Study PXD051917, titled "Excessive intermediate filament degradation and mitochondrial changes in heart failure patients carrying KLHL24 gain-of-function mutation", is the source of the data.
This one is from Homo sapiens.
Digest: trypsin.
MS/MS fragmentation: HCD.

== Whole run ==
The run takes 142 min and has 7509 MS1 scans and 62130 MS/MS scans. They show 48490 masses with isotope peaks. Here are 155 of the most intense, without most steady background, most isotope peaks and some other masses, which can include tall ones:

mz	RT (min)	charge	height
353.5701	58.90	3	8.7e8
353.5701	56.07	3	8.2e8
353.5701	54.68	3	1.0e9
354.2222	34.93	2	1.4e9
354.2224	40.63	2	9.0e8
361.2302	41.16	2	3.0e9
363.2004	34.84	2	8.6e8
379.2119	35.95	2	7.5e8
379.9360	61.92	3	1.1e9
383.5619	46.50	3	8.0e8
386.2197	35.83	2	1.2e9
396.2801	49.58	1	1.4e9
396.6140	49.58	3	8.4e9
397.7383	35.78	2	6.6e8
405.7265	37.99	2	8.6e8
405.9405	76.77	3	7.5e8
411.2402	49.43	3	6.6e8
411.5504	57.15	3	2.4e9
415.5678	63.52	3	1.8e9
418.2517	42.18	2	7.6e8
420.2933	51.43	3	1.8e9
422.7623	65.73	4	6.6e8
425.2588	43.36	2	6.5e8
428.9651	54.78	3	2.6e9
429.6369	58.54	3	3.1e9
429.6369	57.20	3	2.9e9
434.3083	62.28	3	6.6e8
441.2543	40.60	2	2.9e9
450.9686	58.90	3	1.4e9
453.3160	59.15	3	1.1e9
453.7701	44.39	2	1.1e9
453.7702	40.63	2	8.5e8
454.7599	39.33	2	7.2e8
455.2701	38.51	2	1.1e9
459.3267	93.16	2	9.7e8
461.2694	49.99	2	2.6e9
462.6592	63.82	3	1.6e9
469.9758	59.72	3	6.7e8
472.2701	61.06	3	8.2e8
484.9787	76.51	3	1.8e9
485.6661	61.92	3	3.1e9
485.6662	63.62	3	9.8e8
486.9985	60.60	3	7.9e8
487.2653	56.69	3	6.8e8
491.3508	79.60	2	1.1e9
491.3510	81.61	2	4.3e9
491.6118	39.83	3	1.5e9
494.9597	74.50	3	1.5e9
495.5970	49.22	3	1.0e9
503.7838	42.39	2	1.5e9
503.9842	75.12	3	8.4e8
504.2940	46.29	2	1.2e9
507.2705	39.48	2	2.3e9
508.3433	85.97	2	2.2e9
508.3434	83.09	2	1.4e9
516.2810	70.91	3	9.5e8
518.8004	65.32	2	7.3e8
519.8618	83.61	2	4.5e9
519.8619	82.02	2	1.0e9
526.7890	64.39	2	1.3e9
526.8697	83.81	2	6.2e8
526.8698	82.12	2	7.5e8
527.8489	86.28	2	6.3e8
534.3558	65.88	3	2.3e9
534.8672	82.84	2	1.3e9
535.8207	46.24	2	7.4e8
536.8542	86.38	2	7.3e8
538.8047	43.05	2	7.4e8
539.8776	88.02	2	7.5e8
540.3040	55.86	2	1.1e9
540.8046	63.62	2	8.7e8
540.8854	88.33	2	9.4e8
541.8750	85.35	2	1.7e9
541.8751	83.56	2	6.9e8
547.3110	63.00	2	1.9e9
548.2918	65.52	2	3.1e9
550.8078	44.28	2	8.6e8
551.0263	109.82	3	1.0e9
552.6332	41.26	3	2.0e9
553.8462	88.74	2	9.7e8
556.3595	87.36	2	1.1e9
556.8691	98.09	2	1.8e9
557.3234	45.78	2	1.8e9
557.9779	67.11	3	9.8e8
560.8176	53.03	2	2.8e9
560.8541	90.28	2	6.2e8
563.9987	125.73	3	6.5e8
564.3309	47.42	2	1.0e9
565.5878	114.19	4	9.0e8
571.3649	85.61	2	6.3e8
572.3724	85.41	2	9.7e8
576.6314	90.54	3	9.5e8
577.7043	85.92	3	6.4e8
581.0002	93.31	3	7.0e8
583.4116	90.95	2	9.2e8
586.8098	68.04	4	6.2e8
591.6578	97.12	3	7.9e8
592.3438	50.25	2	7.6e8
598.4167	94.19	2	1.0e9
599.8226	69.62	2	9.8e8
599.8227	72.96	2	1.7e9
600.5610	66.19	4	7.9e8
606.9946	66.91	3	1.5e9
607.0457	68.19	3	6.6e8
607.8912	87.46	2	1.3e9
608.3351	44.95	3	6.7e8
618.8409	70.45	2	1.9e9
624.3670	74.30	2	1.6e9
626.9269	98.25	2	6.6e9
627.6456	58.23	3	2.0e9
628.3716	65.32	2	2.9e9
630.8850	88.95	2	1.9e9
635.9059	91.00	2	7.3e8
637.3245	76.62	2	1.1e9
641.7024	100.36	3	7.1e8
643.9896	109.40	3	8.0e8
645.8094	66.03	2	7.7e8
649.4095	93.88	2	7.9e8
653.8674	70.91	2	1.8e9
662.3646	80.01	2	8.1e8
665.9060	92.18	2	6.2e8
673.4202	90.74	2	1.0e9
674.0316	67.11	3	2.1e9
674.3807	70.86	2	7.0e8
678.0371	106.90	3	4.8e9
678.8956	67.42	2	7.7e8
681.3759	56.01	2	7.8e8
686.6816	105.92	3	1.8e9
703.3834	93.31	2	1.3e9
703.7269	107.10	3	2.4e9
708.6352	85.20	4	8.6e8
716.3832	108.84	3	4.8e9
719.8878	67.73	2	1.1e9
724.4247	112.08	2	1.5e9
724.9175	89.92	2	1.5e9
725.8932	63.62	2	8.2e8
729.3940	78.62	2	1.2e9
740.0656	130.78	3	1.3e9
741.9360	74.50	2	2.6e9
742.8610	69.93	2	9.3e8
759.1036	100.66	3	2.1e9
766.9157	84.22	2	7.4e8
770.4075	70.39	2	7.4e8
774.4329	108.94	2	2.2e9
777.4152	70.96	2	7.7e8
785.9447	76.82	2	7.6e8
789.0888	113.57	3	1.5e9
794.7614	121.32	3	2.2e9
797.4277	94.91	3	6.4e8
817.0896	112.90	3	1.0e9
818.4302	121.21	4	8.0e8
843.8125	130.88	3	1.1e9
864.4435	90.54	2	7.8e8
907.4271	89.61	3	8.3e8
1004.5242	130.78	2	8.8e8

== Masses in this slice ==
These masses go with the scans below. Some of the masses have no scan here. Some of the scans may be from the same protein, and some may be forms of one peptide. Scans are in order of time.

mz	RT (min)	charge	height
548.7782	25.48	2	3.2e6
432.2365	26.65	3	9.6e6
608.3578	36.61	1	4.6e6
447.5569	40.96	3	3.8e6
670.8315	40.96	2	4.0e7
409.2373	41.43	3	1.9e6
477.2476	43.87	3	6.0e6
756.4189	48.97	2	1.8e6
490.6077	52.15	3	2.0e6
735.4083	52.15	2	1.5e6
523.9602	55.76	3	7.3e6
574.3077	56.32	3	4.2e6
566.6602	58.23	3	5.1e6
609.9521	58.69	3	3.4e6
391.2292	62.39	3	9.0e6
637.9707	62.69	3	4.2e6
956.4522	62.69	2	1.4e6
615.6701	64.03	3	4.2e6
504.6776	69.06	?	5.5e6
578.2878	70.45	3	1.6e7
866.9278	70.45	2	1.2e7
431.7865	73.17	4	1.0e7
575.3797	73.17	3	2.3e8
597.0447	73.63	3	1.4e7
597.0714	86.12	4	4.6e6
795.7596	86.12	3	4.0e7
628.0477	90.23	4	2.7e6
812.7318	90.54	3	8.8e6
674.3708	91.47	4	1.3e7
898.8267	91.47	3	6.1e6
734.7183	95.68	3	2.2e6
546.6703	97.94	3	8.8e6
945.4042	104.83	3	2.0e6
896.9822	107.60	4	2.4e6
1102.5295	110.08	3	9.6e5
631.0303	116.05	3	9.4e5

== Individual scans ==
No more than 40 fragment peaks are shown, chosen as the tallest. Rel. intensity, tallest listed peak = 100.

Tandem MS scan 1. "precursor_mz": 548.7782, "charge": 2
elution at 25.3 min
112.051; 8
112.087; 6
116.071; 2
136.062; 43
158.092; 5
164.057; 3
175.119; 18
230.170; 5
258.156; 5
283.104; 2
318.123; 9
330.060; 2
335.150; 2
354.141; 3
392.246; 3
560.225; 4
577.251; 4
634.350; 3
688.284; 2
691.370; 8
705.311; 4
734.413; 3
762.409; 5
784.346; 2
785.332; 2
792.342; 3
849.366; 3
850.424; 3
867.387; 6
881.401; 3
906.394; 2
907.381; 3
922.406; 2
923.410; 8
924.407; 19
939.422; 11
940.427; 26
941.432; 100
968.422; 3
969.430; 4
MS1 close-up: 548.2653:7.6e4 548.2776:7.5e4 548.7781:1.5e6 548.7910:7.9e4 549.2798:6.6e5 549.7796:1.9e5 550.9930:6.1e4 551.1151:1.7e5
What each peak is: {"175.119": "y1 +R", "335.150": "y2 +C[+57.0215]", "577.251": "y6", "705.311": "y7 +Q", "392.246": "b1 +[+304.2071]-S", "634.350": "b4 +QGG", "691.370": "b5 +G", "762.409": "b6 +A", "158.092": "y1-NH3", "318.123": "y2-NH3", "560.225": "y6-NH3", "688.284": "y7-NH3", "734.413": "a6", "112.087": "imm. R-NH3"}
Shortlist:
  [+304.2071]-SQGGGAC[+57.0215]R [high]
From: Latent-transforming growth factor beta-binding protein 3 (LTBP3, Q9NS15)

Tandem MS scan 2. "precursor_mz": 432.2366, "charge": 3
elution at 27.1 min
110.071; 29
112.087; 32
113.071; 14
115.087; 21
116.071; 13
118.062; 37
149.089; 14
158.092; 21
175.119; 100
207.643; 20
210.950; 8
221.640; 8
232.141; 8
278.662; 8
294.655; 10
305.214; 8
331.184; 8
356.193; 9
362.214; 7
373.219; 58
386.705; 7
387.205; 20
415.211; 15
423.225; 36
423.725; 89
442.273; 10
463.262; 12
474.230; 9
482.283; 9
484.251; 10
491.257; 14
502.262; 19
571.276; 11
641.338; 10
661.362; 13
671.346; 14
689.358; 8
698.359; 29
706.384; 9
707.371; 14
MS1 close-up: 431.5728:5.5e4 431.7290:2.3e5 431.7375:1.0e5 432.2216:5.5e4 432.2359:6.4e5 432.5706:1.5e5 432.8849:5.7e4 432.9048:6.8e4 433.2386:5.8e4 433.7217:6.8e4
What each peak is: {"175.119": "y1 +R", "232.141": "y2 +G", "482.283": "y4 +LH", "442.273": "b1 +[+304.2071]-H", "221.640": "b1^2+", "278.662": "b2^2+ +N", "158.092": "y1-NH3", "110.071": "imm. H", "112.087": "imm. R-NH3", "305.214": "tag ion"}
Shortlist:
  [+304.2071]-HNQELHGR [high]
From: TRIO and F-actin-binding protein (TRIOBP, Q9H2D6)

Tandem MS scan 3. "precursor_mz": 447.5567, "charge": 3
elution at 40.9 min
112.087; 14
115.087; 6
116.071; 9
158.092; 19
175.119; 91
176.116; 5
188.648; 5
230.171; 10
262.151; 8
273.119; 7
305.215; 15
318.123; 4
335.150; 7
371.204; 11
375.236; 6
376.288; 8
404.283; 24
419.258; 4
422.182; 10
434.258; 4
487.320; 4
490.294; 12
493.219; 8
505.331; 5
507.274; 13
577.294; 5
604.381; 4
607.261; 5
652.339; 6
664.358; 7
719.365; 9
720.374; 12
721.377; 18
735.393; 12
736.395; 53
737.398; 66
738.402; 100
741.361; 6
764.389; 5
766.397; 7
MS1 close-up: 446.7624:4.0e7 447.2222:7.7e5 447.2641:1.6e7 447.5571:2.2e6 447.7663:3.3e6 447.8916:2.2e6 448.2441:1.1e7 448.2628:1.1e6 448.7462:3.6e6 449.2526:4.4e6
What each peak is: {"175.119": "y1 +R", "335.150": "y2 +C[+57.0215]", "422.182": "y3 +S", "493.219": "y4 +A", "607.261": "y5 +N", "404.283": "b1 +[+304.2071]-V", "505.331": "b2 +T", "158.092": "y1-NH3", "318.123": "y2-NH3", "487.320": "b2-H2O", "376.288": "a1", "273.119": "internal NAS", "112.087": "imm. R-NH3", "305.215": "tag ion"}
Shortlist:
  [+304.2071]-VTNDNASC[+57.0215]R [high]
From: CCN family member 2 (CCN2, P29279)

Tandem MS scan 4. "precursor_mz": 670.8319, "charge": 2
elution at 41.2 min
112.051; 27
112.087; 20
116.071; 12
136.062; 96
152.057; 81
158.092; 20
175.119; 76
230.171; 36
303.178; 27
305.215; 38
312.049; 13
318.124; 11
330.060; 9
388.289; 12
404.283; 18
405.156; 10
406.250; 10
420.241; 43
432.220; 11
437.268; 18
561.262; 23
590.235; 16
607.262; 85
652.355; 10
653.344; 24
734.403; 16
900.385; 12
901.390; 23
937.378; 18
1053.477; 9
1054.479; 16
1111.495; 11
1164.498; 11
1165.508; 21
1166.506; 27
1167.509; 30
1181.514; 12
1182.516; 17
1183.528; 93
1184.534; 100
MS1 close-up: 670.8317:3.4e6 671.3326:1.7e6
Same neutral mass as scan 3, in a different charge state and at about the same time. The peaks in common include that scan's b1, y1 and y5.
What each peak is: {"175.119": "y1 +R", "607.262": "y5", "937.378": "y8 +TND", "404.283": "b1 +[+304.2071]-V", "734.403": "b4 +TND", "158.092": "y1-NH3", "318.124": "y2-NH3", "405.156": "y3-NH3", "590.235": "y5-NH3", "112.087": "imm. R-NH3", "305.215": "tag ion"}
Shortlist:
  [+304.2071]-VTNDNASC[+57.0215]R [fairly high]
From: CCN family member 2 (CCN2, P29279)

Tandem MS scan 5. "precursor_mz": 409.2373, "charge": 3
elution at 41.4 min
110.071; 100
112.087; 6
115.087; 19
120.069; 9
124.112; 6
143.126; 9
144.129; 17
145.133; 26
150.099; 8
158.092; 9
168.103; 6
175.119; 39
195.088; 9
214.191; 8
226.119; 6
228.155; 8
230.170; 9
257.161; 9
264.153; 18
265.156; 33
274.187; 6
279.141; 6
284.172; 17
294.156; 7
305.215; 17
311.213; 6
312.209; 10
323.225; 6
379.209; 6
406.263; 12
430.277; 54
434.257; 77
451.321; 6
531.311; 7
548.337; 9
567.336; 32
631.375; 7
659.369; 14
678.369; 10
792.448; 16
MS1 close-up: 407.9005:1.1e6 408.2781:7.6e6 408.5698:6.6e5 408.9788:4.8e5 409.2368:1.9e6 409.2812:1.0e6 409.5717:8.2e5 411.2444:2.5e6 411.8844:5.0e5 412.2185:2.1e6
What each peak is: {"175.119": "y1 +R", "274.187": "y2 +V", "430.277": "y4 +GV", "567.336": "y5 +H", "284.172": "y5^2+", "792.448": "y7 +PQ", "434.257": "b1 +[+304.2071]-E", "531.311": "b2 +P", "659.369": "b3 +Q", "158.092": "y1-NH3", "257.161": "y2-NH3", "678.369": "y6-NH3", "406.263": "a1", "631.375": "a3", "195.088": "internal HG", "226.119": "internal PQ", "294.156": "internal HGV", "110.071": "imm. H", "112.087": "imm. R-NH3", "305.215": "tag ion"}
Shortlist:
  [+304.2071]-EPQHGVVR [high]
From: FRAS1-related extracellular matrix protein 1 (FREM1, Q5H8C1)

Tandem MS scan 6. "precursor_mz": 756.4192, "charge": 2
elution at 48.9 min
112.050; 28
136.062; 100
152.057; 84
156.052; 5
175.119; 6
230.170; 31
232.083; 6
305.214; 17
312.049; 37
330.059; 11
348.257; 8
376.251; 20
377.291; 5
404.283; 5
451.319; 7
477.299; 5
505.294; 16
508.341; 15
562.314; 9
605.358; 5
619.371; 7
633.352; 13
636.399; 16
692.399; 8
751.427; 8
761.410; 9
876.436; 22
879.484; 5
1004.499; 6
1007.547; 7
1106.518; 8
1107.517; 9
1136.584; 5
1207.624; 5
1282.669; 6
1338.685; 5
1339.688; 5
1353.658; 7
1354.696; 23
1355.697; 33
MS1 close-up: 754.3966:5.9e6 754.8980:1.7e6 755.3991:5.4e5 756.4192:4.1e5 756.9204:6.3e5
What each peak is: {"451.319": "y1 +K[+304.2071]", "508.341": "y2 +G", "636.399": "y3 +Q", "751.427": "y4 +N[+0.9840]", "879.484": "y5 +Q", "1007.547": "y7 +GA", "1136.584": "y8 +E", "376.251": "b1 +[+304.2071]-A", "505.294": "b2 +E", "562.314": "b3 +G", "633.352": "b4 +A", "761.410": "b5 +Q", "876.436": "b6 +N[+0.9840]", "1004.499": "b7 +Q", "619.371": "y3-NH3", "348.257": "a1", "477.299": "a2", "605.358": "a4", "305.214": "tag ion"}
Shortlist:
  [+304.2071]-AEGAQN[+0.9840]QGK[+304.2071] [high]
From: Ribosome-binding protein 1 (RRBP1, Q9P2E9)

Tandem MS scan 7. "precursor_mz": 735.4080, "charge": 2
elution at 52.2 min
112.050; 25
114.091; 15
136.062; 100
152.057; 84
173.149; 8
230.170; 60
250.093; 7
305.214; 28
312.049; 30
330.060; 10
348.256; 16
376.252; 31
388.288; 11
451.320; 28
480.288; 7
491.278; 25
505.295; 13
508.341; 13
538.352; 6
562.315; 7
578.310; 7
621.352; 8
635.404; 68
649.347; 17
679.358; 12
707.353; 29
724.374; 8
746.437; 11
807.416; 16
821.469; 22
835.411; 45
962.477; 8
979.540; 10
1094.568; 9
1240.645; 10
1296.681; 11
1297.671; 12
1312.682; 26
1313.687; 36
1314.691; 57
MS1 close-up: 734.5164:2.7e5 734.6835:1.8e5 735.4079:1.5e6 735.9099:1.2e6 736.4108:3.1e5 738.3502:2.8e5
What each peak is: {"451.320": "y1 +K[+304.2071]", "508.341": "y2 +G", "821.469": "y5 +PSE", "1094.568": "y8 +EGS", "376.252": "b1 +[+304.2071]-A", "505.295": "b2 +E", "562.315": "b3 +G", "649.347": "b4 +S", "962.477": "b7 +PSE", "348.256": "a1", "621.352": "a4", "305.214": "tag ion"}
Shortlist:
  [+304.2071]-AEGSPSEGK[+304.2071] [fairly high]
From: Ribosome-binding protein 1 (RRBP1, Q9P2E9)
Further peaks fit a co-eluting peptide: [+304.2071]-ADSEQPSK[+304.2071], 2+, precursor 735.41. Ions: b2 491.278, y2 538.352, b3 578.310, y3 635.404, b4 707.353, b5 835.411, y6 979.540

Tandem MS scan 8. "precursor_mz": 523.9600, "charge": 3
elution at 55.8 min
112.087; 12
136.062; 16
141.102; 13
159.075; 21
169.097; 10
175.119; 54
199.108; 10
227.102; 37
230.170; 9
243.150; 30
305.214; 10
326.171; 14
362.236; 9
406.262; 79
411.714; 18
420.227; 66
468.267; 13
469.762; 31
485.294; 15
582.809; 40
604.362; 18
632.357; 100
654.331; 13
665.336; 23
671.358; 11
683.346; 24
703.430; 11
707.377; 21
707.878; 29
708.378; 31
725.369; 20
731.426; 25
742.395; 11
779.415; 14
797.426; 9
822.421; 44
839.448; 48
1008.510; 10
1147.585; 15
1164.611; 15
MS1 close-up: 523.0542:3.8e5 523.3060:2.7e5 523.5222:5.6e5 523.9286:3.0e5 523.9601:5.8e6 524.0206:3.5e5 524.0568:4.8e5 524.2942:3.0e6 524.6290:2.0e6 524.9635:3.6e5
What each peak is: {"175.119": "y1 +R", "485.294": "y4 +GPR", "243.150": "y4^2+", "671.358": "y6 +GE", "742.395": "y7 +A", "839.448": "y8 +P", "420.227": "y8^2+", "469.762": "y9^2+ +V", "1164.611": "y11 +PE", "582.809": "y11^2+", "406.262": "b1 +[+304.2071]-T", "632.357": "b3 +PE", "731.426": "b4 +V", "468.267": "y4-NH3", "654.331": "y6-NH3", "725.369": "y7-NH3", "822.421": "y8-NH3", "411.714": "y8-NH3^2+", "1147.585": "y11-NH3", "604.362": "a3", "703.430": "a4", "141.102": "internal PA-CO", "169.097": "internal PA", "199.108": "internal PE-CO", "227.102": "internal PE", "326.171": "internal PEV", "112.087": "imm. R-NH3", "305.214": "tag ion"}
Shortlist:
  [+304.2071]-TPEVPAGEGPRR [high]
From: TRIO and F-actin-binding protein (TRIOBP, Q9H2D6)

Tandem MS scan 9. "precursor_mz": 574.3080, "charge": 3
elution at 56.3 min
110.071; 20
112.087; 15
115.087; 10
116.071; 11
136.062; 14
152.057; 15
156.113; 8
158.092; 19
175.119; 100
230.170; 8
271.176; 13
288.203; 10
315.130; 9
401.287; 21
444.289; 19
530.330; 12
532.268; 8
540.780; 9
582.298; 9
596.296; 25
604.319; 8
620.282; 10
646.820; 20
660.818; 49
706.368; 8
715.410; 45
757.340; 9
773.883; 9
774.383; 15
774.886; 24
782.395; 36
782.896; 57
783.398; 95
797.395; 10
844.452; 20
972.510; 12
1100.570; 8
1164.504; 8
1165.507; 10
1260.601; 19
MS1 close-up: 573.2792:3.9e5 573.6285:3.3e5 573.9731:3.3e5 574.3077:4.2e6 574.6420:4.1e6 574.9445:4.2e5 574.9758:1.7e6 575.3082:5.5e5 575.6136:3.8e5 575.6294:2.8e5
What each peak is: {"175.119": "y1 +R", "288.203": "y2 +L", "401.287": "y3 +L", "530.330": "y4 +E", "715.410": "y6 +GQ", "844.452": "y7 +E", "972.510": "y8 +Q", "1100.570": "y9 +Q", "1260.601": "y10 +C[+57.0215]", "532.268": "b6^2+", "596.296": "b7^2+ +Q", "660.818": "b8^2+ +E", "158.092": "y1-NH3", "271.176": "y2-NH3", "604.319": "b2-NH3", "315.130": "internal QEG", "112.087": "imm. R-NH3"}
Shortlist:
  [+304.2071]-RC[+57.0215]QQEGQELLR [high]
From: TRIO and F-actin-binding protein (TRIOBP, Q9H2D6)

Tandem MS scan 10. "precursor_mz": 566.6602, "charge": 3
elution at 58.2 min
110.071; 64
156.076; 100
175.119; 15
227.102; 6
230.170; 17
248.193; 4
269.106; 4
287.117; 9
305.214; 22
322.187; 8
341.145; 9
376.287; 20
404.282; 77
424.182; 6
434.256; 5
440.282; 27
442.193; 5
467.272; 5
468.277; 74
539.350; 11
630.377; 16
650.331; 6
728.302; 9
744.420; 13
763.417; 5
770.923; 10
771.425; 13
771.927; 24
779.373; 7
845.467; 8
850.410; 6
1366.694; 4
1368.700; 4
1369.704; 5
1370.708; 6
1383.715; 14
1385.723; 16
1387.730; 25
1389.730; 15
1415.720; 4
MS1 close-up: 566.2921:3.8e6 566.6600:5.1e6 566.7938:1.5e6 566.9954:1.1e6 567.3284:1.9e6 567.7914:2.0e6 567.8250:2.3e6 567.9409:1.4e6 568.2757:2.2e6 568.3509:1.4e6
What each peak is: {"175.119": "y1 +R", "434.256": "b1 +[+304.2071]-E", "650.331": "b3 +SE", "779.373": "b4 +E", "850.410": "b5 +A", "305.214": "tag ion"}
Shortlist:
  [+304.2071]-ESEEALQK[+304.2071]R [fairly high]
From: Ribosome-binding protein 1 (RRBP1, Q9P2E9)

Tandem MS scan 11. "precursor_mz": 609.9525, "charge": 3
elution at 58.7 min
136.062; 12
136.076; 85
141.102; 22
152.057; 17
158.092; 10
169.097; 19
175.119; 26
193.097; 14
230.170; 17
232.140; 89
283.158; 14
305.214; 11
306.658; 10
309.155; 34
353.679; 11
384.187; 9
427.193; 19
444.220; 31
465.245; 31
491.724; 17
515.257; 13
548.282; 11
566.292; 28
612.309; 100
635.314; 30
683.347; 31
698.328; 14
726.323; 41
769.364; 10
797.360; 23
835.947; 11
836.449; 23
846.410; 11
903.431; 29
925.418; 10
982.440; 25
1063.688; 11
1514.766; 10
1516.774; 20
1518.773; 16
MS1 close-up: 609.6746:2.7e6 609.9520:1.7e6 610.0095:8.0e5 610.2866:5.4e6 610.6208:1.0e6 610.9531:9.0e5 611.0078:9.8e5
What each peak is: {"175.119": "y1 +R", "232.140": "y2 +G", "444.220": "y4 +PD", "515.257": "y5 +A", "612.309": "y6 +P", "306.658": "y6^2+", "683.347": "y7 +A", "846.410": "y8 +Y", "903.431": "y9 +G", "465.245": "b1 +[+304.2071]-C[+57.0215]", "566.292": "b2 +T", "726.323": "b3 +C[+57.0215]", "797.360": "b4 +A", "925.418": "b5 +Q", "982.440": "b6 +G", "158.092": "y1-NH3", "427.193": "y4-NH3", "548.282": "b2-H2O", "698.328": "a3", "769.364": "a4", "141.102": "internal AP-CO", "169.097": "internal AP", "136.076": "imm. Y", "305.214": "tag ion"}
Shortlist:
  [+304.2071]-C[+57.0215]TC[+57.0215]AQGYAPAPDGR [high]
From: Latent-transforming growth factor beta-binding protein 3 (LTBP3, Q9NS15)

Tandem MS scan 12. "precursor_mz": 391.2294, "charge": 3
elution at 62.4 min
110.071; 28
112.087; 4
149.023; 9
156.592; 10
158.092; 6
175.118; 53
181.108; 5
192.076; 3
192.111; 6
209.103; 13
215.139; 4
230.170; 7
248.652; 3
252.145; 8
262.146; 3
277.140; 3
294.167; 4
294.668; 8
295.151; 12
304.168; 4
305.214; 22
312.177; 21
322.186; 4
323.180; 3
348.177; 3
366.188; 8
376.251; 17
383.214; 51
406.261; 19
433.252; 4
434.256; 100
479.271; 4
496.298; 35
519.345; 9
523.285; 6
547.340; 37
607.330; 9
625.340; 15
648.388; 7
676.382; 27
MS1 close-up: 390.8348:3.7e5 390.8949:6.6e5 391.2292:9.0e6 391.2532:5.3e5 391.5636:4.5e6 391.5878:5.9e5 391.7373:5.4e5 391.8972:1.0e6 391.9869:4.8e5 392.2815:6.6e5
What each peak is: {"175.118": "y1 +R", "312.177": "y2 +H", "156.592": "y2^2+", "383.214": "y3 +A", "192.111": "y3^2+", "496.298": "y4 +L", "248.652": "y4^2+", "625.340": "y5 +E", "434.256": "b1 +[+304.2071]-E", "547.340": "b2 +L", "676.382": "b3 +E", "158.092": "y1-NH3", "294.167": "y2-H2O", "295.151": "y2-NH3", "366.188": "y3-NH3", "479.271": "y4-NH3", "607.330": "y5-H2O", "304.168": "y5-H2O^2+", "406.261": "a1", "519.345": "a2", "648.388": "a3", "181.108": "internal AH-CO", "209.103": "internal AH", "322.186": "internal LAH", "110.071": "imm. H", "112.087": "imm. R-NH3", "305.214": "tag ion"}
Shortlist:
  [+304.2071]-ELELAHR [high]
From: RNA polymerase-associated protein CTR9 homolog (CTR9, Q6PD62)

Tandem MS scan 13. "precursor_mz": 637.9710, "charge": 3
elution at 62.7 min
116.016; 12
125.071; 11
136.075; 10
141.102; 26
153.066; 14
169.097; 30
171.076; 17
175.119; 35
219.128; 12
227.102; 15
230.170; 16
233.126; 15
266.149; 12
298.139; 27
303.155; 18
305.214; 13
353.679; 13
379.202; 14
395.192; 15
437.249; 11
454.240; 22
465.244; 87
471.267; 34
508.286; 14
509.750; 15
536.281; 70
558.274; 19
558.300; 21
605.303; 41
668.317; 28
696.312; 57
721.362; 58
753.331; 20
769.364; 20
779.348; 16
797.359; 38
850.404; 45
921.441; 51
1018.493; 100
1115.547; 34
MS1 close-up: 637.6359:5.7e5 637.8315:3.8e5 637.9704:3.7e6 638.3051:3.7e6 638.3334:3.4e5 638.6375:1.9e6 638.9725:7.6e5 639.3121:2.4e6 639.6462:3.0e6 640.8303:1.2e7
What each peak is: {"175.119": "y1 +R", "471.267": "y4 +PAQ", "558.300": "y5 +S", "721.362": "y6 +Y", "850.404": "y7 +E", "921.441": "y8 +A", "1018.493": "y9 +P", "509.750": "y9^2+", "1115.547": "y10 +P", "558.274": "y10^2+", "465.244": "b1 +[+304.2071]-C[+57.0215]", "536.281": "b2 +A", "696.312": "b3 +C[+57.0215]", "797.359": "b4 +T", "454.240": "y4-NH3", "779.348": "b4-H2O", "437.249": "a1", "508.286": "a2", "668.317": "a3", "769.364": "a4", "141.102": "internal PA-CO", "169.097": "internal PA", "266.149": "internal PPA", "298.139": "internal PAE", "395.192": "internal PPAE", "136.075": "imm. Y", "305.214": "tag ion"}
Shortlist:
  [+304.2071]-C[+57.0215]AC[+57.0215]TPPAEYSPAQR [high]
From: Latent-transforming growth factor beta-binding protein 3 (LTBP3, Q9NS15)

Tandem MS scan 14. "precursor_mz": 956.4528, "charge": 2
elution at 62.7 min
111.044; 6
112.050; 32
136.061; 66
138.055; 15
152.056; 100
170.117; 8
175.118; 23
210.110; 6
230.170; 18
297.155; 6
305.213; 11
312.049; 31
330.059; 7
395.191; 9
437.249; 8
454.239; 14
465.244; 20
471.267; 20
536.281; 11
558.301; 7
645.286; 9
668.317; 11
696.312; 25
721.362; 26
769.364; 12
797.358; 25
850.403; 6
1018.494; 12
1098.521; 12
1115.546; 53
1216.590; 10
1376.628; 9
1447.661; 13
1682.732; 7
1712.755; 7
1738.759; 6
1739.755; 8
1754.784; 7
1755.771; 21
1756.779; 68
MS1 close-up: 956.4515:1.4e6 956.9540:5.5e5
Same neutral mass as scan 13, in a different charge state and at about the same time. Recurring here: that scan's b4, y1, y4, y5, y6, y7, y9 and y10.
What each peak is: {"175.118": "y1 +R", "471.267": "y4 +PAQ", "558.301": "y5 +S", "721.362": "y6 +Y", "850.403": "y7 +E", "1018.494": "y9 +PA", "1115.546": "y10 +P", "1216.590": "y11 +T", "1376.628": "y12 +C[+57.0215]", "1447.661": "y13 +A", "465.244": "b1 +[+304.2071]-C[+57.0215]", "536.281": "b2 +A", "696.312": "b3 +C[+57.0215]", "797.358": "b4 +T", "454.239": "y4-NH3", "1098.521": "y10-NH3", "437.249": "a1", "668.317": "a3", "769.364": "a4", "297.155": "internal PAQ", "395.191": "internal PPAE", "645.286": "internal PPAEYS", "305.213": "tag ion"}
Shortlist:
  [+304.2071]-C[+57.0215]AC[+57.0215]TPPAEYSPAQR [high]
From: Latent-transforming growth factor beta-binding protein 3 (LTBP3, Q9NS15)

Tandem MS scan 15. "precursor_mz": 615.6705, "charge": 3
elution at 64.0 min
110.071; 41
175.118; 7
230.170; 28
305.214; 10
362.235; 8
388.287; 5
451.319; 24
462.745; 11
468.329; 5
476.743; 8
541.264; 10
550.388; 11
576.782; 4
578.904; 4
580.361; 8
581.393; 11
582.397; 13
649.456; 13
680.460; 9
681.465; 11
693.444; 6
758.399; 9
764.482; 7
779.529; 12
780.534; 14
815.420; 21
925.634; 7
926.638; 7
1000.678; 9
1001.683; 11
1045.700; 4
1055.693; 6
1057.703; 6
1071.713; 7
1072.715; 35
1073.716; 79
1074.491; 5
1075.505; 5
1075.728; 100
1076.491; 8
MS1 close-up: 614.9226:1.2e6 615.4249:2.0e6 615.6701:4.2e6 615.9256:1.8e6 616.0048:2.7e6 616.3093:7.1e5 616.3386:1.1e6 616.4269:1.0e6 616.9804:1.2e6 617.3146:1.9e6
What each peak is: {"451.319": "y1 +K[+304.2071]", "580.361": "y2 +E", "693.444": "y3 +L", "764.482": "y4 +A", "362.235": "b1 +[+304.2071]-G", "758.399": "b5", "815.420": "b6 +G", "476.743": "b7^2+ +H", "541.264": "b8^2+ +E", "576.782": "b9^2+ +A", "110.071": "imm. H", "305.214": "tag ion"}
Shortlist:
  [+304.2071]-GPPSDGHEALEK[+304.2071] [high]
From: TRIO and F-actin-binding protein (TRIOBP, Q9H2D6)

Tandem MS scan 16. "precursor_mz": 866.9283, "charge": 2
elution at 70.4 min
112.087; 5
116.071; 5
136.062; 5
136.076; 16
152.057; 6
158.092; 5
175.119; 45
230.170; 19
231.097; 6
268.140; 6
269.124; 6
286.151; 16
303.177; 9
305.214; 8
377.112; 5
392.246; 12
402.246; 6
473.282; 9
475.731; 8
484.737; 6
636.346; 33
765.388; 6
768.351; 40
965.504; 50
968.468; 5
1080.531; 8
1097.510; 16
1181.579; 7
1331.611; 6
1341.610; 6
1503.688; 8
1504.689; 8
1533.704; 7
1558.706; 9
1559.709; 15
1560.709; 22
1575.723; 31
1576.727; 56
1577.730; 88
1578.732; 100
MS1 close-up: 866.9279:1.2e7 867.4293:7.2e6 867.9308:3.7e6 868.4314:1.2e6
What each peak is: {"175.119": "y1 +R", "303.177": "y2 +Q", "402.246": "y3 +V", "473.282": "y4 +A", "636.346": "y5 +Y", "765.388": "y6 +E", "965.504": "y8 +VT", "1080.531": "y9 +D", "1181.579": "y10 +T", "1341.610": "y11 +C[+57.0215]", "392.246": "b1 +[+304.2071]-S", "768.351": "b4 +C[+57.0215]TD", "968.468": "b6 +VT", "1097.510": "b7 +E", "1331.611": "b9 +YA", "158.092": "y1-NH3", "286.151": "y2-NH3", "231.097": "internal TE", "377.112": "internal C[+57.0215]TD", "112.087": "imm. R-NH3", "136.076": "imm. Y", "305.214": "tag ion"}
Shortlist:
  [+304.2071]-SC[+57.0215]TDVTEYAVQR [high]
From: TRIO and F-actin-binding protein (TRIOBP, Q9H2D6)

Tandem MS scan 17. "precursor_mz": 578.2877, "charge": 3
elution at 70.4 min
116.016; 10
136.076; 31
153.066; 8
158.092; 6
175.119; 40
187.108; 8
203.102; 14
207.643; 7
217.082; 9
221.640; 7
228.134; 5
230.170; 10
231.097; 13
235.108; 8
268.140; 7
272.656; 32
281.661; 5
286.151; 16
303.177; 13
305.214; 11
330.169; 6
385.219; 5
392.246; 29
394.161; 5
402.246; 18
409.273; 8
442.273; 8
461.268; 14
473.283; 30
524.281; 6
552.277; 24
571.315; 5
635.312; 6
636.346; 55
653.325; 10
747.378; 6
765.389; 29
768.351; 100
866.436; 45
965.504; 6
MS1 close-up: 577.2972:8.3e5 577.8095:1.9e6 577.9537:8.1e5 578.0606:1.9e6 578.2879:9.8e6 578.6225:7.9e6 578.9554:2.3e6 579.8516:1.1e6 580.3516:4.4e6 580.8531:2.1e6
Same neutral mass as scan 16, in a different charge state and at about the same time. Recurring here: scan 16's b4, y1, y2, y3, y4, y5, y6 and y8.
What each peak is: {"175.119": "y1 +R", "303.177": "y2 +Q", "402.246": "y3 +V", "473.283": "y4 +A", "636.346": "y5 +Y", "765.389": "y6 +E", "866.436": "y7 +T", "965.504": "y8 +V", "392.246": "b1 +[+304.2071]-S", "552.277": "b2 +C[+57.0215]", "653.325": "b3 +T", "768.351": "b4 +D", "158.092": "y1-NH3", "286.151": "y2-NH3", "385.219": "y3-NH3", "747.378": "y6-H2O", "635.312": "b3-H2O", "524.281": "a2", "203.102": "internal TE-CO", "217.082": "internal TD", "228.134": "internal VQ", "231.097": "internal TE", "235.108": "internal YA", "394.161": "internal TEY", "136.076": "imm. Y", "305.214": "tag ion"}
Shortlist:
  [+304.2071]-SC[+57.0215]TDVTEYAVQR [high]
From: TRIO and F-actin-binding protein (TRIOBP, Q9H2D6)

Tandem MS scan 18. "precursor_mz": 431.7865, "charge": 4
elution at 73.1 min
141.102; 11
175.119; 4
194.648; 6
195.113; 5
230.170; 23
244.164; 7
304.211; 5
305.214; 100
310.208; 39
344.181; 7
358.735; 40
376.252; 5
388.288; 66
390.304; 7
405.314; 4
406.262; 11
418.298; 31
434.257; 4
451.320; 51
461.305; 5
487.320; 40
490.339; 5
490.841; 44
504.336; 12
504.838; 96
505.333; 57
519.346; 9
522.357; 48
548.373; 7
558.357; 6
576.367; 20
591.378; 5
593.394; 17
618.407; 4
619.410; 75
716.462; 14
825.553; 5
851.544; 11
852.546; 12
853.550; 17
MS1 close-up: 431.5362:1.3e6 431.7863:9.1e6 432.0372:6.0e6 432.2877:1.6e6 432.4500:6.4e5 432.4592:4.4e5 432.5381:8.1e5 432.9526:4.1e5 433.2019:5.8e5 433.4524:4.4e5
What each peak is: {"451.320": "y1 +K[+304.2071]", "522.357": "y2 +A", "619.410": "y3 +P", "310.208": "y3^2+", "716.462": "y4 +P", "358.735": "y4^2+", "418.298": "b1 +[+304.2071]-L", "505.333": "b2 +S", "576.367": "b3 +A", "504.838": "b4^2+ +K[+304.2071]", "487.320": "b2-H2O", "558.357": "b3-H2O", "390.304": "a1", "548.373": "a3", "195.113": "internal PP", "591.378": "internal SAK[+304.2071]", "305.214": "tag ion"}
Shortlist:
  [+304.2071]-LSAK[+304.2071]PPAK[+304.2071] [high]
From: Non-histone chromosomal protein HMG-14 (HMGN1, P05114)

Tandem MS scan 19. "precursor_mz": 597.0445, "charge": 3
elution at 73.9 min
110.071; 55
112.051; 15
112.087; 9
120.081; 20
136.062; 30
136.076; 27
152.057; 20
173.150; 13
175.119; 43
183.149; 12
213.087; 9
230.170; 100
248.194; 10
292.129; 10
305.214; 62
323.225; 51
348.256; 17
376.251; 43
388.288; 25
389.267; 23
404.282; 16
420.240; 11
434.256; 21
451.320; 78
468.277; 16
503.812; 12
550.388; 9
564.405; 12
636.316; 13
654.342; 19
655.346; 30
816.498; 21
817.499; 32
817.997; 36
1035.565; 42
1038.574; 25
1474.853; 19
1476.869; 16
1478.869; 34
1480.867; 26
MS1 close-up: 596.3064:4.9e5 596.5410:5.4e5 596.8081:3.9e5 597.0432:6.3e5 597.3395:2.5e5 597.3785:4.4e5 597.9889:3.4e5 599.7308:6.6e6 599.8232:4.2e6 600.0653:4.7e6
What each peak is: {"451.320": "y1 +K[+304.2071]", "1035.565": "y7-NH3", "305.214": "tag ion"}
Shortlist:
  [+304.2071]-K[+304.2071]IGVC[+57.0215]TAK[+304.2071] [low]
From: CCN family member 2 (CCN2, P29279), if the peptide is right

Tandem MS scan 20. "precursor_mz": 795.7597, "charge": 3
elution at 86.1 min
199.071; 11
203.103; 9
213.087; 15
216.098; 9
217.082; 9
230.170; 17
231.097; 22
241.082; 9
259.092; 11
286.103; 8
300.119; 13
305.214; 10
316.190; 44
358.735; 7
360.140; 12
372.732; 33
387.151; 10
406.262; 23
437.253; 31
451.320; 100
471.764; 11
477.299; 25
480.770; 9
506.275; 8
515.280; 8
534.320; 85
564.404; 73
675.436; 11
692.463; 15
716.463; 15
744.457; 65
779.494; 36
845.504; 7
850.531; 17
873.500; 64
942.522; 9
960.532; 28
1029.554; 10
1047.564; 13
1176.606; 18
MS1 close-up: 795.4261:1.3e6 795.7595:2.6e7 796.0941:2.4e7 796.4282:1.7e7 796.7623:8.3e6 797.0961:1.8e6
What each peak is: {"451.320": "y1 +K[+304.2071]", "564.404": "y2 +L", "692.463": "y3 +Q", "779.494": "y4 +S", "850.531": "y5 +A", "406.262": "b1 +[+304.2071]-T", "477.299": "b2 +A", "534.320": "b3 +G", "744.457": "b5 +PL", "873.500": "b6 +E", "960.532": "b7 +S", "1047.564": "b8 +S", "1176.606": "b9 +E", "675.436": "y3-NH3", "942.522": "b7-H2O", "1029.554": "b8-H2O", "716.463": "a5", "845.504": "a6", "199.071": "internal ES-H2O", "203.103": "internal ET-CO", "213.087": "internal ET-H2O", "216.098": "internal SQ", "217.082": "internal ES", "231.097": "internal ET", "241.082": "internal EE-H2O", "259.092": "internal EE", "360.140": "internal ETE", "305.214": "tag ion"}
Shortlist:
  [+304.2071]-TAGPLESSETEEASQLK[+304.2071] [high]
From: Ribosome-binding protein 1 (RRBP1, Q9P2E9)

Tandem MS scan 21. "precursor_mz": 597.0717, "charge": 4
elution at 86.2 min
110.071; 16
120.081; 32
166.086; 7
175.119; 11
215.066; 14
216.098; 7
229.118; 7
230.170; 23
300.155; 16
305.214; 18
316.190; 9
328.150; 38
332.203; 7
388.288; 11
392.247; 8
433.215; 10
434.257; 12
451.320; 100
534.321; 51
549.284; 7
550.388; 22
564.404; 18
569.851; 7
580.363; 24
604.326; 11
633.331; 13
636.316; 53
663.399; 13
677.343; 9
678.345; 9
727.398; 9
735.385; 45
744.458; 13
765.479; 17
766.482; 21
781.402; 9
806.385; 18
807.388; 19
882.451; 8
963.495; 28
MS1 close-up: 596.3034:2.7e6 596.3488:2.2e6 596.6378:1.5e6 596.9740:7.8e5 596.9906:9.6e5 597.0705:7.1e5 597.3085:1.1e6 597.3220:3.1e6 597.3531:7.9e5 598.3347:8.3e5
The same neutral mass as scan 20, at another charge and at about the same time. The peaks in common include that scan's b3, b5, y1 and y2.
What each peak is: {"451.320": "y1 +K[+304.2071]", "564.404": "y2 +L", "534.321": "b3 +[+304.2071]-TAG", "744.458": "b5 +PL", "305.214": "tag ion"}
Shortlist:
  [+304.2071]-TAGPLESSETEEASQLK[+304.2071] [fairly high]
From: Ribosome-binding protein 1 (RRBP1, Q9P2E9)
Further peaks fit a co-eluting peptide: [+304.2071]-EDAGEVTFSLGNSR, 3+, precursor 595.97. Ions: y1 175.119, y4 433.215, b2 549.284, y6 633.331, b4 677.343, b5 806.385

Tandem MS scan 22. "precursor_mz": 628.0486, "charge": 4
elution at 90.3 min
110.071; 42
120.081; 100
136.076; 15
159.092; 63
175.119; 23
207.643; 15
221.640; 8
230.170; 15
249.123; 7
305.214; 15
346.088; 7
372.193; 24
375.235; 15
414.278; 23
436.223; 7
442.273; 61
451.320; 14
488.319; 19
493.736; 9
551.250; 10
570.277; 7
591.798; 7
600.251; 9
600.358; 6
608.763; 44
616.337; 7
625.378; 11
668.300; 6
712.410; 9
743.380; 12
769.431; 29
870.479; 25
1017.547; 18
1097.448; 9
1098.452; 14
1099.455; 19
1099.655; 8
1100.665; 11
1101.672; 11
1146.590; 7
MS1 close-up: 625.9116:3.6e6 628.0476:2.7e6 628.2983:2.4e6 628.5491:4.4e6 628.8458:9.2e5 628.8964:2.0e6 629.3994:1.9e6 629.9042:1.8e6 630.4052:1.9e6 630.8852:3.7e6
What each peak is: {"175.119": "y1 +R", "375.235": "y3 +TV", "488.319": "y4 +L", "625.378": "y5 +H", "712.410": "y6 +S", "769.431": "y7 +G", "870.479": "y8 +T", "1017.547": "y9 +F", "1146.590": "y10 +E", "442.273": "b1 +[+304.2071]-H", "221.640": "b1^2+", "743.380": "b3 +WD", "372.193": "b3^2+", "436.223": "b4^2+ +Q", "493.736": "b5^2+ +D", "551.250": "b6^2+ +D", "608.763": "b7^2+ +D", "600.251": "b7-NH3^2+", "414.278": "a1", "600.358": "a2", "249.123": "internal FT", "346.088": "internal DDD", "110.071": "imm. H", "120.081": "imm. F", "159.092": "imm. W", "305.214": "tag ion"}
Shortlist:
  [+304.2071]-HWDQDDDFEFTGSHLTVR [high]
From: Lysine-specific histone demethylase 1A (KDM1A, O60341)

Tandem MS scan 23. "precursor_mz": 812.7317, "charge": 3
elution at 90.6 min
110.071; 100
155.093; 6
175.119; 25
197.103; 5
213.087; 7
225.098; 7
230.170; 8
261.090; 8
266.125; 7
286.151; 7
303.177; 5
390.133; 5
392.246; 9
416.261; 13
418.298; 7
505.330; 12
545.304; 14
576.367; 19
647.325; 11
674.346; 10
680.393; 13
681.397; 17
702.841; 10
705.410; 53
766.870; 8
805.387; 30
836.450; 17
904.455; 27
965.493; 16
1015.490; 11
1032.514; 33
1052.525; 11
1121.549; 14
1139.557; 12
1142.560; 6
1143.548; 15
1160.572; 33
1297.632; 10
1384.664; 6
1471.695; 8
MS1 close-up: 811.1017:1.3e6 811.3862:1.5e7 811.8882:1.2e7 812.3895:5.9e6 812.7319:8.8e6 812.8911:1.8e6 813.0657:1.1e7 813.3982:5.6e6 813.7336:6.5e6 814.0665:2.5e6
What each peak is: {"175.119": "y1 +R", "303.177": "y2 +Q", "416.261": "y3 +L", "545.304": "y4 +E", "674.346": "y5 +E", "805.387": "y6 +M", "904.455": "y7 +V", "1032.514": "y8 +Q", "1160.572": "y9 +Q", "1297.632": "y10 +H", "1384.664": "y11 +S", "1471.695": "y12 +S", "392.246": "b1 +[+304.2071]-S", "505.330": "b2 +L", "576.367": "b3 +A", "705.410": "b4 +E", "836.450": "b5 +M", "965.493": "b6 +E", "1052.525": "b7 +S", "1139.557": "b8 +S", "702.841": "b10^2+ +HQ", "766.870": "b11^2+ +Q", "286.151": "y2-NH3", "1015.490": "y8-NH3", "1142.560": "y9-H2O", "1143.548": "y9-NH3", "1121.549": "b8-H2O", "197.103": "internal SH-CO", "225.098": "internal SH", "261.090": "internal EM", "266.125": "internal HQ", "390.133": "internal EME", "110.071": "imm. H"}
Shortlist:
  [+304.2071]-SLAEMESSHQQVMEELQR [high]
From: TRIO and F-actin-binding protein (TRIOBP, Q9H2D6)

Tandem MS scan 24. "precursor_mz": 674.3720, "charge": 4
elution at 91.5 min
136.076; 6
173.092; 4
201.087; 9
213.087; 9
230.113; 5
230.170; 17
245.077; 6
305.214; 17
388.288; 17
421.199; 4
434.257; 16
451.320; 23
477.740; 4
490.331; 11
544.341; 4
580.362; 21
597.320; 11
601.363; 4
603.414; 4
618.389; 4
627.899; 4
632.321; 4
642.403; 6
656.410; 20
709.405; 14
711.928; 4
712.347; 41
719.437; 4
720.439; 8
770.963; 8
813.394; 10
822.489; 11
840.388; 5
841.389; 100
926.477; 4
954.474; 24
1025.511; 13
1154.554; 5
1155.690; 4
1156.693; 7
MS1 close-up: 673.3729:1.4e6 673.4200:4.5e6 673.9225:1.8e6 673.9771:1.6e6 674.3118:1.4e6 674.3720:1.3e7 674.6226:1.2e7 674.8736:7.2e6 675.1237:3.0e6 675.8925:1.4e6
What each peak is: {"451.320": "y1 +K[+304.2071]", "580.362": "y2 +E", "709.405": "y3 +E", "822.489": "y4 +L", "627.899": "y5^2+ +K[+304.2071]", "656.410": "y6^2+ +G", "720.439": "y7^2+ +Q", "770.963": "y8^2+ +T", "434.257": "b1 +[+304.2071]-E", "597.320": "b2 +Y", "712.347": "b3 +D", "841.389": "b4 +E", "954.474": "b5 +L", "1025.511": "b6 +A", "1154.554": "b7 +E", "711.928": "y7-NH3^2+", "813.394": "a4", "926.477": "a5", "173.092": "internal AE-CO", "201.087": "internal AE", "230.113": "internal TQ", "245.077": "internal DE", "490.331": "internal GK[+304.2071]", "603.414": "internal GK[+304.2071]L", "618.389": "internal QGK[+304.2071]", "719.437": "internal TQGK[+304.2071]", "136.076": "imm. Y", "305.214": "tag ion"}
Shortlist:
  [+304.2071]-EYDELAETQGK[+304.2071]LEEK[+304.2071] [high]
From: Lysine-specific histone demethylase 1A (KDM1A, O60341)

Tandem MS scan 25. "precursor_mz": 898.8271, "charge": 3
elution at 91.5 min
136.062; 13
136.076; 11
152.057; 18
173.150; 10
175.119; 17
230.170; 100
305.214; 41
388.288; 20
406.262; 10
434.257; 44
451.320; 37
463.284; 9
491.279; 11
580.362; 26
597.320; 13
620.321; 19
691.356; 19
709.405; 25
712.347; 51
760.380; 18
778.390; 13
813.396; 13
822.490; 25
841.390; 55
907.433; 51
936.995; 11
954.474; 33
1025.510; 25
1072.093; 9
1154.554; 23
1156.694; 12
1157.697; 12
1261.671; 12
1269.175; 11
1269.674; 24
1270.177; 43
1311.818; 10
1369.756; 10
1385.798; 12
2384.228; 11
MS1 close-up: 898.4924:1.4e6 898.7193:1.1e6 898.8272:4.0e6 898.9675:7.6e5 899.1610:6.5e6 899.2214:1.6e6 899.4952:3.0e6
Same neutral mass as scan 24, in a different charge state and at about the same time. Recurring here: that scan's b4, b5, b6, b7, y1, y2, y3 and y4.
What each peak is: {"451.320": "y1 +K[+304.2071]", "580.362": "y2 +E", "709.405": "y3 +E", "822.490": "y4 +L", "1311.818": "y6 +GK[+304.2071]", "434.257": "b1 +[+304.2071]-E", "597.320": "b2 +Y", "712.347": "b3 +D", "841.390": "b4 +E", "954.474": "b5 +L", "1025.510": "b6 +A", "1154.554": "b7 +E", "936.995": "b11^2+", "406.262": "a1", "813.396": "a4", "136.076": "imm. Y", "305.214": "tag ion"}
Shortlist:
  [+304.2071]-EYDELAETQGK[+304.2071]LEEK[+304.2071] [high]
From: Lysine-specific histone demethylase 1A (KDM1A, O60341)

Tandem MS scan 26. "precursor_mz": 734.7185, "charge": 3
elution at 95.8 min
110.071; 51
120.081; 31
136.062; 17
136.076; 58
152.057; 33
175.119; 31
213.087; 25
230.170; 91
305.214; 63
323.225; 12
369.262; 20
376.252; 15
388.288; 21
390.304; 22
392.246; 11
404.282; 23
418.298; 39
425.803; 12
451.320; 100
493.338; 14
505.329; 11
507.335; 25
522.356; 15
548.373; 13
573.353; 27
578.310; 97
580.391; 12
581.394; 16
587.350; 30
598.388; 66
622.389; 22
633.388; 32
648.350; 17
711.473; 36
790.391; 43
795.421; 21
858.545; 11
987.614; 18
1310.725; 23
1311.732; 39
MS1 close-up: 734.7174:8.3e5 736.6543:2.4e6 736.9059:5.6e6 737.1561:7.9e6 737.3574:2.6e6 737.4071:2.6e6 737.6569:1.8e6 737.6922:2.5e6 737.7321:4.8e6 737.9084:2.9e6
What each peak is: {"451.320": "y1 +K[+304.2071]", "598.388": "y2 +F", "711.473": "y3 +I", "376.252": "b1 +[+304.2071]-A", "578.310": "b3 +SD", "790.391": "b5 +PD", "120.081": "imm. F", "305.214": "tag ion"}
Shortlist:
  [+304.2071]-ASDPDTEDDQIIFK[+304.2071] [high]
From: FRAS1-related extracellular matrix protein 1 (FREM1, Q5H8C1)

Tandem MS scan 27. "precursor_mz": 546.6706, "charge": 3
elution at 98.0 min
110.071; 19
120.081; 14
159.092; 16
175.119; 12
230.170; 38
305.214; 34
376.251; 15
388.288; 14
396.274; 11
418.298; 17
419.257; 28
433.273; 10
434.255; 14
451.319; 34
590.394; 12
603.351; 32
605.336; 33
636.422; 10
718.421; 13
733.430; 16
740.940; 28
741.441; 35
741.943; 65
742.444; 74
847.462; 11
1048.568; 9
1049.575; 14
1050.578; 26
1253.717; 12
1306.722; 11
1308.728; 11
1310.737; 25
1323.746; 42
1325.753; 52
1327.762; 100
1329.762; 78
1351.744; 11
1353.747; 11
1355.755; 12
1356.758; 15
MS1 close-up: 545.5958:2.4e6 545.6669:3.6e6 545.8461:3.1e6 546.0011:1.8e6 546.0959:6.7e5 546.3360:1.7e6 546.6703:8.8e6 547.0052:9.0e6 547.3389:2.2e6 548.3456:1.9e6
What each peak is: {"451.319": "y1 +K[+304.2071]", "396.274": "y4^2+ +ALR", "419.257": "b1 +[+304.2071]-N", "605.336": "b2 +W", "718.421": "b3 +I", "847.462": "b4 +E", "590.394": "y2-NH3", "159.092": "imm. W", "305.214": "tag ion"}
Shortlist:
  [+304.2071]-NWIEALRK[+304.2071] [high]
From: TRIO and F-actin-binding protein (TRIOBP, Q9H2D6)

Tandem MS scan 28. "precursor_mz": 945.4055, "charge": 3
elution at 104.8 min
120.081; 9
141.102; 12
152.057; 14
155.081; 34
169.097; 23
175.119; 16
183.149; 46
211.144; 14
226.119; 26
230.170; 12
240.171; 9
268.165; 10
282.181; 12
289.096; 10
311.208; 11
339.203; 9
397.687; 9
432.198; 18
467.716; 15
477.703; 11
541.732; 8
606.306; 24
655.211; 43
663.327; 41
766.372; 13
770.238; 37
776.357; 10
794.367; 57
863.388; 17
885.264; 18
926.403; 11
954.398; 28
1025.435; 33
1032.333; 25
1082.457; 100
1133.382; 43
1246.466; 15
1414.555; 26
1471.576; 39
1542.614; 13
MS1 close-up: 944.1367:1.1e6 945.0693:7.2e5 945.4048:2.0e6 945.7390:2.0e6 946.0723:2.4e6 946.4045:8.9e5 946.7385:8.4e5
What each peak is: {"175.119": "y1 +R", "655.211": "y4 +C[+57.0215]C[+57.0215]C[+57.0215]", "770.238": "y5 +D", "885.264": "y6 +D", "1032.333": "y7 +F", "1133.382": "y8 +T", "1246.466": "y9 +L", "1414.555": "y11 +PA", "1471.576": "y12 +G", "1542.614": "y13 +A", "606.306": "b3 +[+304.2071]-GED", "663.327": "b4 +G", "794.367": "b5 +M", "954.398": "b6 +C[+57.0215]", "1025.435": "b7 +A", "1082.457": "b8 +G", "776.357": "b5-H2O", "766.372": "a5", "926.403": "a6", "141.102": "internal PA-CO", "155.081": "internal GP", "169.097": "internal PA", "183.149": "internal PL-CO", "211.144": "internal PL", "226.119": "internal AGP", "268.165": "internal GPL", "282.181": "internal PLA", "289.096": "internal C[+57.0215]AG", "339.203": "internal AGPL", "120.081": "imm. F"}
Shortlist:
  [+304.2071]-GEDGMC[+57.0215]AGPLAGPALTFDDC[+57.0215]C[+57.0215]C[+57.0215]R [high]
From: Latent-transforming growth factor beta-binding protein 3 (LTBP3, Q9NS15)

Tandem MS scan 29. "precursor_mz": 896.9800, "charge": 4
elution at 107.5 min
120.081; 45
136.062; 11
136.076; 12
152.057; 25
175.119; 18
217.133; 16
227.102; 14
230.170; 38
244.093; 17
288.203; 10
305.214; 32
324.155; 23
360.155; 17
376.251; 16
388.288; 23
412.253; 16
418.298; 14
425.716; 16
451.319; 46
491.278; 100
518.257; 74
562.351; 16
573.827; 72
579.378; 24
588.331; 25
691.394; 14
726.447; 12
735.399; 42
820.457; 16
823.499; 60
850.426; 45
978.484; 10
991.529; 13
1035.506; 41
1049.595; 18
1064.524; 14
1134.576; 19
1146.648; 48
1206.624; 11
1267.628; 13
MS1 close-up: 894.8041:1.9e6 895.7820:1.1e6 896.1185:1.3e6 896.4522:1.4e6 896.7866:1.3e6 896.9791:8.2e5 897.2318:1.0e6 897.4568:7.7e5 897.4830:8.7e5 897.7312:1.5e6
What each peak is: {"451.319": "y1 +K[+304.2071]", "579.378": "y2 +Q", "726.447": "y3 +F", "823.499": "y4 +P", "412.253": "y4^2+", "1049.595": "y6 +PE", "1146.648": "y7 +P", "573.827": "y7^2+", "376.251": "b1 +[+304.2071]-A", "491.278": "b2 +D", "588.331": "b3 +P", "735.399": "b4 +F", "850.426": "b5 +D", "978.484": "b6 +Q", "1035.506": "b7 +G", "1134.576": "b8 +V", "562.351": "y2-NH3", "227.102": "internal EP", "244.093": "internal DQ", "324.155": "internal EPP", "360.155": "internal DPF", "691.394": "internal K[+304.2071]EE", "120.081": "imm. F", "305.214": "tag ion"}
Shortlist:
  [+304.2071]-ADPFDQGVVATDEVK[+304.2071]EEPPEPFQK[+304.2071] [high]
From: Zinc finger protein 618 (ZNF618, Q5T7W0)

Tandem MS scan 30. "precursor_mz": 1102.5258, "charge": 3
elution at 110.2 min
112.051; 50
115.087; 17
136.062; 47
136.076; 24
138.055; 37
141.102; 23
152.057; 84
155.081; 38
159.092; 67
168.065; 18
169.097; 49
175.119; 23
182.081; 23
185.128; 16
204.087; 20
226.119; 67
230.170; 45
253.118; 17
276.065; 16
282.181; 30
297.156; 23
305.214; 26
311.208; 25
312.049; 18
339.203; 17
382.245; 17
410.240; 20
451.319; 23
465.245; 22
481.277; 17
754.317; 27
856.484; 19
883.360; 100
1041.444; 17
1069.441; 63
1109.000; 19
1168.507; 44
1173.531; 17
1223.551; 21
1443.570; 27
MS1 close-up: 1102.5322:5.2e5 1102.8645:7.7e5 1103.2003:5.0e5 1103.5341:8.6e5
What each peak is: {"182.081": "y1 +Y", "253.118": "y2 +A", "465.245": "b1 +[+304.2071]-C[+57.0215]", "754.317": "b3 +C[+57.0215]E", "883.360": "b4 +E", "1069.441": "b5 +W", "1168.507": "b6 +V", "1443.570": "b8 +C[+57.0215]D", "1109.000": "b12^2+", "1223.551": "b14^2+ +QT", "1041.444": "a5", "226.119": "internal GPA", "282.181": "internal PAL", "339.203": "internal GPAL", "136.076": "imm. Y", "159.092": "imm. W", "305.214": "tag ion"}
Shortlist:
  [+304.2071]-C[+57.0215]C[+57.0215]EEWVC[+57.0215]DEPK[+304.2071]DQTVVGPALAAY [fairly high]
From: CCN family member 2 (CCN2, P29279)

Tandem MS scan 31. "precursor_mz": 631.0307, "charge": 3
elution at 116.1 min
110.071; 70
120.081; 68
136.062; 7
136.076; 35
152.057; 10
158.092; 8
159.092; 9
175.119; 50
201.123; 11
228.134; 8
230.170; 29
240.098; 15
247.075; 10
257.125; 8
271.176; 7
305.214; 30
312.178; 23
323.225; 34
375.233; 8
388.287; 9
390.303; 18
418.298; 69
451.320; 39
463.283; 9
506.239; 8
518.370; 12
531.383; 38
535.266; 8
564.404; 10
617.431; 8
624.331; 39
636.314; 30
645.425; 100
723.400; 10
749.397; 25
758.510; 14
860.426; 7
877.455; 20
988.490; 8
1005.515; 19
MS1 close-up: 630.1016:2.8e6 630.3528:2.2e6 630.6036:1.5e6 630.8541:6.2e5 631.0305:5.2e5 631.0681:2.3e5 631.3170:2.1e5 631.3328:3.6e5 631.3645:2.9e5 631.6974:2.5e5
What each peak is: {"175.119": "y1 +R", "375.233": "y3 +SL", "535.266": "y4 +C[+57.0215]", "636.314": "y5 +T", "749.397": "y6 +L", "877.455": "y7 +Q", "1005.515": "y8 +Q", "418.298": "b1 +[+304.2071]-L", "531.383": "b2 +L", "645.425": "b3 +N", "758.510": "b4 +I", "158.092": "y1-NH3", "271.176": "y2-NH3", "860.426": "y7-NH3", "988.490": "y8-NH3", "390.303": "a1", "617.431": "a3", "201.123": "internal SL", "228.134": "internal LN", "257.125": "internal QQ", "305.214": "tag ion"}
Shortlist:
  [+304.2071]-LLNIQQQLTC[+57.0215]SLR [high]
From: Cytospin-B (SPECC1, Q5M775)

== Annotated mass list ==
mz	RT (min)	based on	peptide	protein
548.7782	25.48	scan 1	[+304.2071]-SQGGGAC[+57.0215]R	LTBP3
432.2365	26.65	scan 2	[+304.2071]-HNQELHGR	TRIOBP
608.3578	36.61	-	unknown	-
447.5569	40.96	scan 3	[+304.2071]-VTNDNASC[+57.0215]R	CCN2
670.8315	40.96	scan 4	[+304.2071]-VTNDNASC[+57.0215]R	CCN2
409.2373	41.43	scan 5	[+304.2071]-EPQHGVVR	FREM1
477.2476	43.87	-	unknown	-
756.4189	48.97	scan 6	[+304.2071]-AEGAQN[+0.9840]QGK[+304.2071]	RRBP1
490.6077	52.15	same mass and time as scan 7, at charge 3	[+304.2071]-AEGSPSEGK[+304.2071]	RRBP1
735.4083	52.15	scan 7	[+304.2071]-AEGSPSEGK[+304.2071]	RRBP1
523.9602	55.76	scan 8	[+304.2071]-TPEVPAGEGPRR	TRIOBP
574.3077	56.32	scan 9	[+304.2071]-RC[+57.0215]QQEGQELLR	TRIOBP
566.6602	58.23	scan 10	[+304.2071]-ESEEALQK[+304.2071]R	RRBP1
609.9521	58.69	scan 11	[+304.2071]-C[+57.0215]TC[+57.0215]AQGYAPAPDGR	LTBP3
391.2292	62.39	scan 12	[+304.2071]-ELELAHR	CTR9
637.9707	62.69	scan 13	[+304.2071]-C[+57.0215]AC[+57.0215]TPPAEYSPAQR	LTBP3
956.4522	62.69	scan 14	[+304.2071]-C[+57.0215]AC[+57.0215]TPPAEYSPAQR	LTBP3
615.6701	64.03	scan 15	[+304.2071]-GPPSDGHEALEK[+304.2071]	TRIOBP
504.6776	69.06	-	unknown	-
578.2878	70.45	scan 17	[+304.2071]-SC[+57.0215]TDVTEYAVQR	TRIOBP
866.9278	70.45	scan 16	[+304.2071]-SC[+57.0215]TDVTEYAVQR	TRIOBP
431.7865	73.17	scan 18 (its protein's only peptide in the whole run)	[+304.2071]-LSAK[+304.2071]PPAK[+304.2071]	HMGN1 (rests on one peptide)
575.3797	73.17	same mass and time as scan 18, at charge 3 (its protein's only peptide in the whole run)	[+304.2071]-LSAK[+304.2071]PPAK[+304.2071]	HMGN1 (rests on one peptide)
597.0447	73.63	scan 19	[+304.2071]-K[+304.2071]IGVC[+57.0215]TAK[+304.2071] (uncertain)	CCN2, if the peptide is right
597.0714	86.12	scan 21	[+304.2071]-TAGPLESSETEEASQLK[+304.2071]	RRBP1
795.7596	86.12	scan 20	[+304.2071]-TAGPLESSETEEASQLK[+304.2071]	RRBP1
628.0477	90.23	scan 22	[+304.2071]-HWDQDDDFEFTGSHLTVR	KDM1A
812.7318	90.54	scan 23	[+304.2071]-SLAEMESSHQQVMEELQR	TRIOBP
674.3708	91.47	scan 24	[+304.2071]-EYDELAETQGK[+304.2071]LEEK[+304.2071]	KDM1A
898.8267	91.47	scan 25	[+304.2071]-EYDELAETQGK[+304.2071]LEEK[+304.2071]	KDM1A
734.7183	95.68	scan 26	[+304.2071]-ASDPDTEDDQIIFK[+304.2071]	FREM1
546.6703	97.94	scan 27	[+304.2071]-NWIEALRK[+304.2071]	TRIOBP
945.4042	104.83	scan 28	[+304.2071]-GEDGMC[+57.0215]AGPLAGPALTFDDC[+57.0215]C[+57.0215]C[+57.0215]R	LTBP3
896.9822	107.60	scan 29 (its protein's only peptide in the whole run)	[+304.2071]-ADPFDQGVVATDEVK[+304.2071]EEPPEPFQK[+304.2071]	ZNF618 (rests on one peptide)
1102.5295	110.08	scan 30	[+304.2071]-C[+57.0215]C[+57.0215]EEWVC[+57.0215]DEPK[+304.2071]DQTVVGPALAAY	CCN2
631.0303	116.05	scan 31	[+304.2071]-LLNIQQQLTC[+57.0215]SLR	SPECC1

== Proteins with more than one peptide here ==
- Scans 1, 11, 13, 14 and 28: 4 peptides of Latent-transforming growth factor beta-binding protein 3 (LTBP3, Q9NS15). These scans cover residues 736-743, 768-781, 1060-1073 and 1143-1165 of its 1303 residues.
- Scans 2, 8, 9, 15, 16, 17, 23 and 27: 7 peptides of TRIO and F-actin-binding protein (TRIOBP, Q9H2D6). These scans cover residues 1841-1852, 1877-1884, 1997-2008, 2059-2070, 2114-2131 and 2232-2250 of its 2365 residues.
- Scans 3, 4 and 30: 2 peptides of CCN family member 2 (CCN2, P29279). These scans cover residues 160-182 and 221-229 of its 349 residues. Scan 19 may belong here too.
- Scans 5 and 26: 2 peptides of FRAS1-related extracellular matrix protein 1 (FREM1, Q5H8C1). These scans cover residues 933-940 and 1658-1671 of its 2179 residues.
- Scans 6, 7, 10, 20 and 21: 4 peptides of Ribosome-binding protein 1 (RRBP1, Q9P2E9). These scans cover residues 262-270, 570-578, 875-883 and 1334-1350 of its 1410 residues.
- Scans 22, 24 and 25: 2 peptides of Lysine-specific histone demethylase 1A (KDM1A, O60341). These scans cover residues 493-507 and 551-568 of its 852 residues.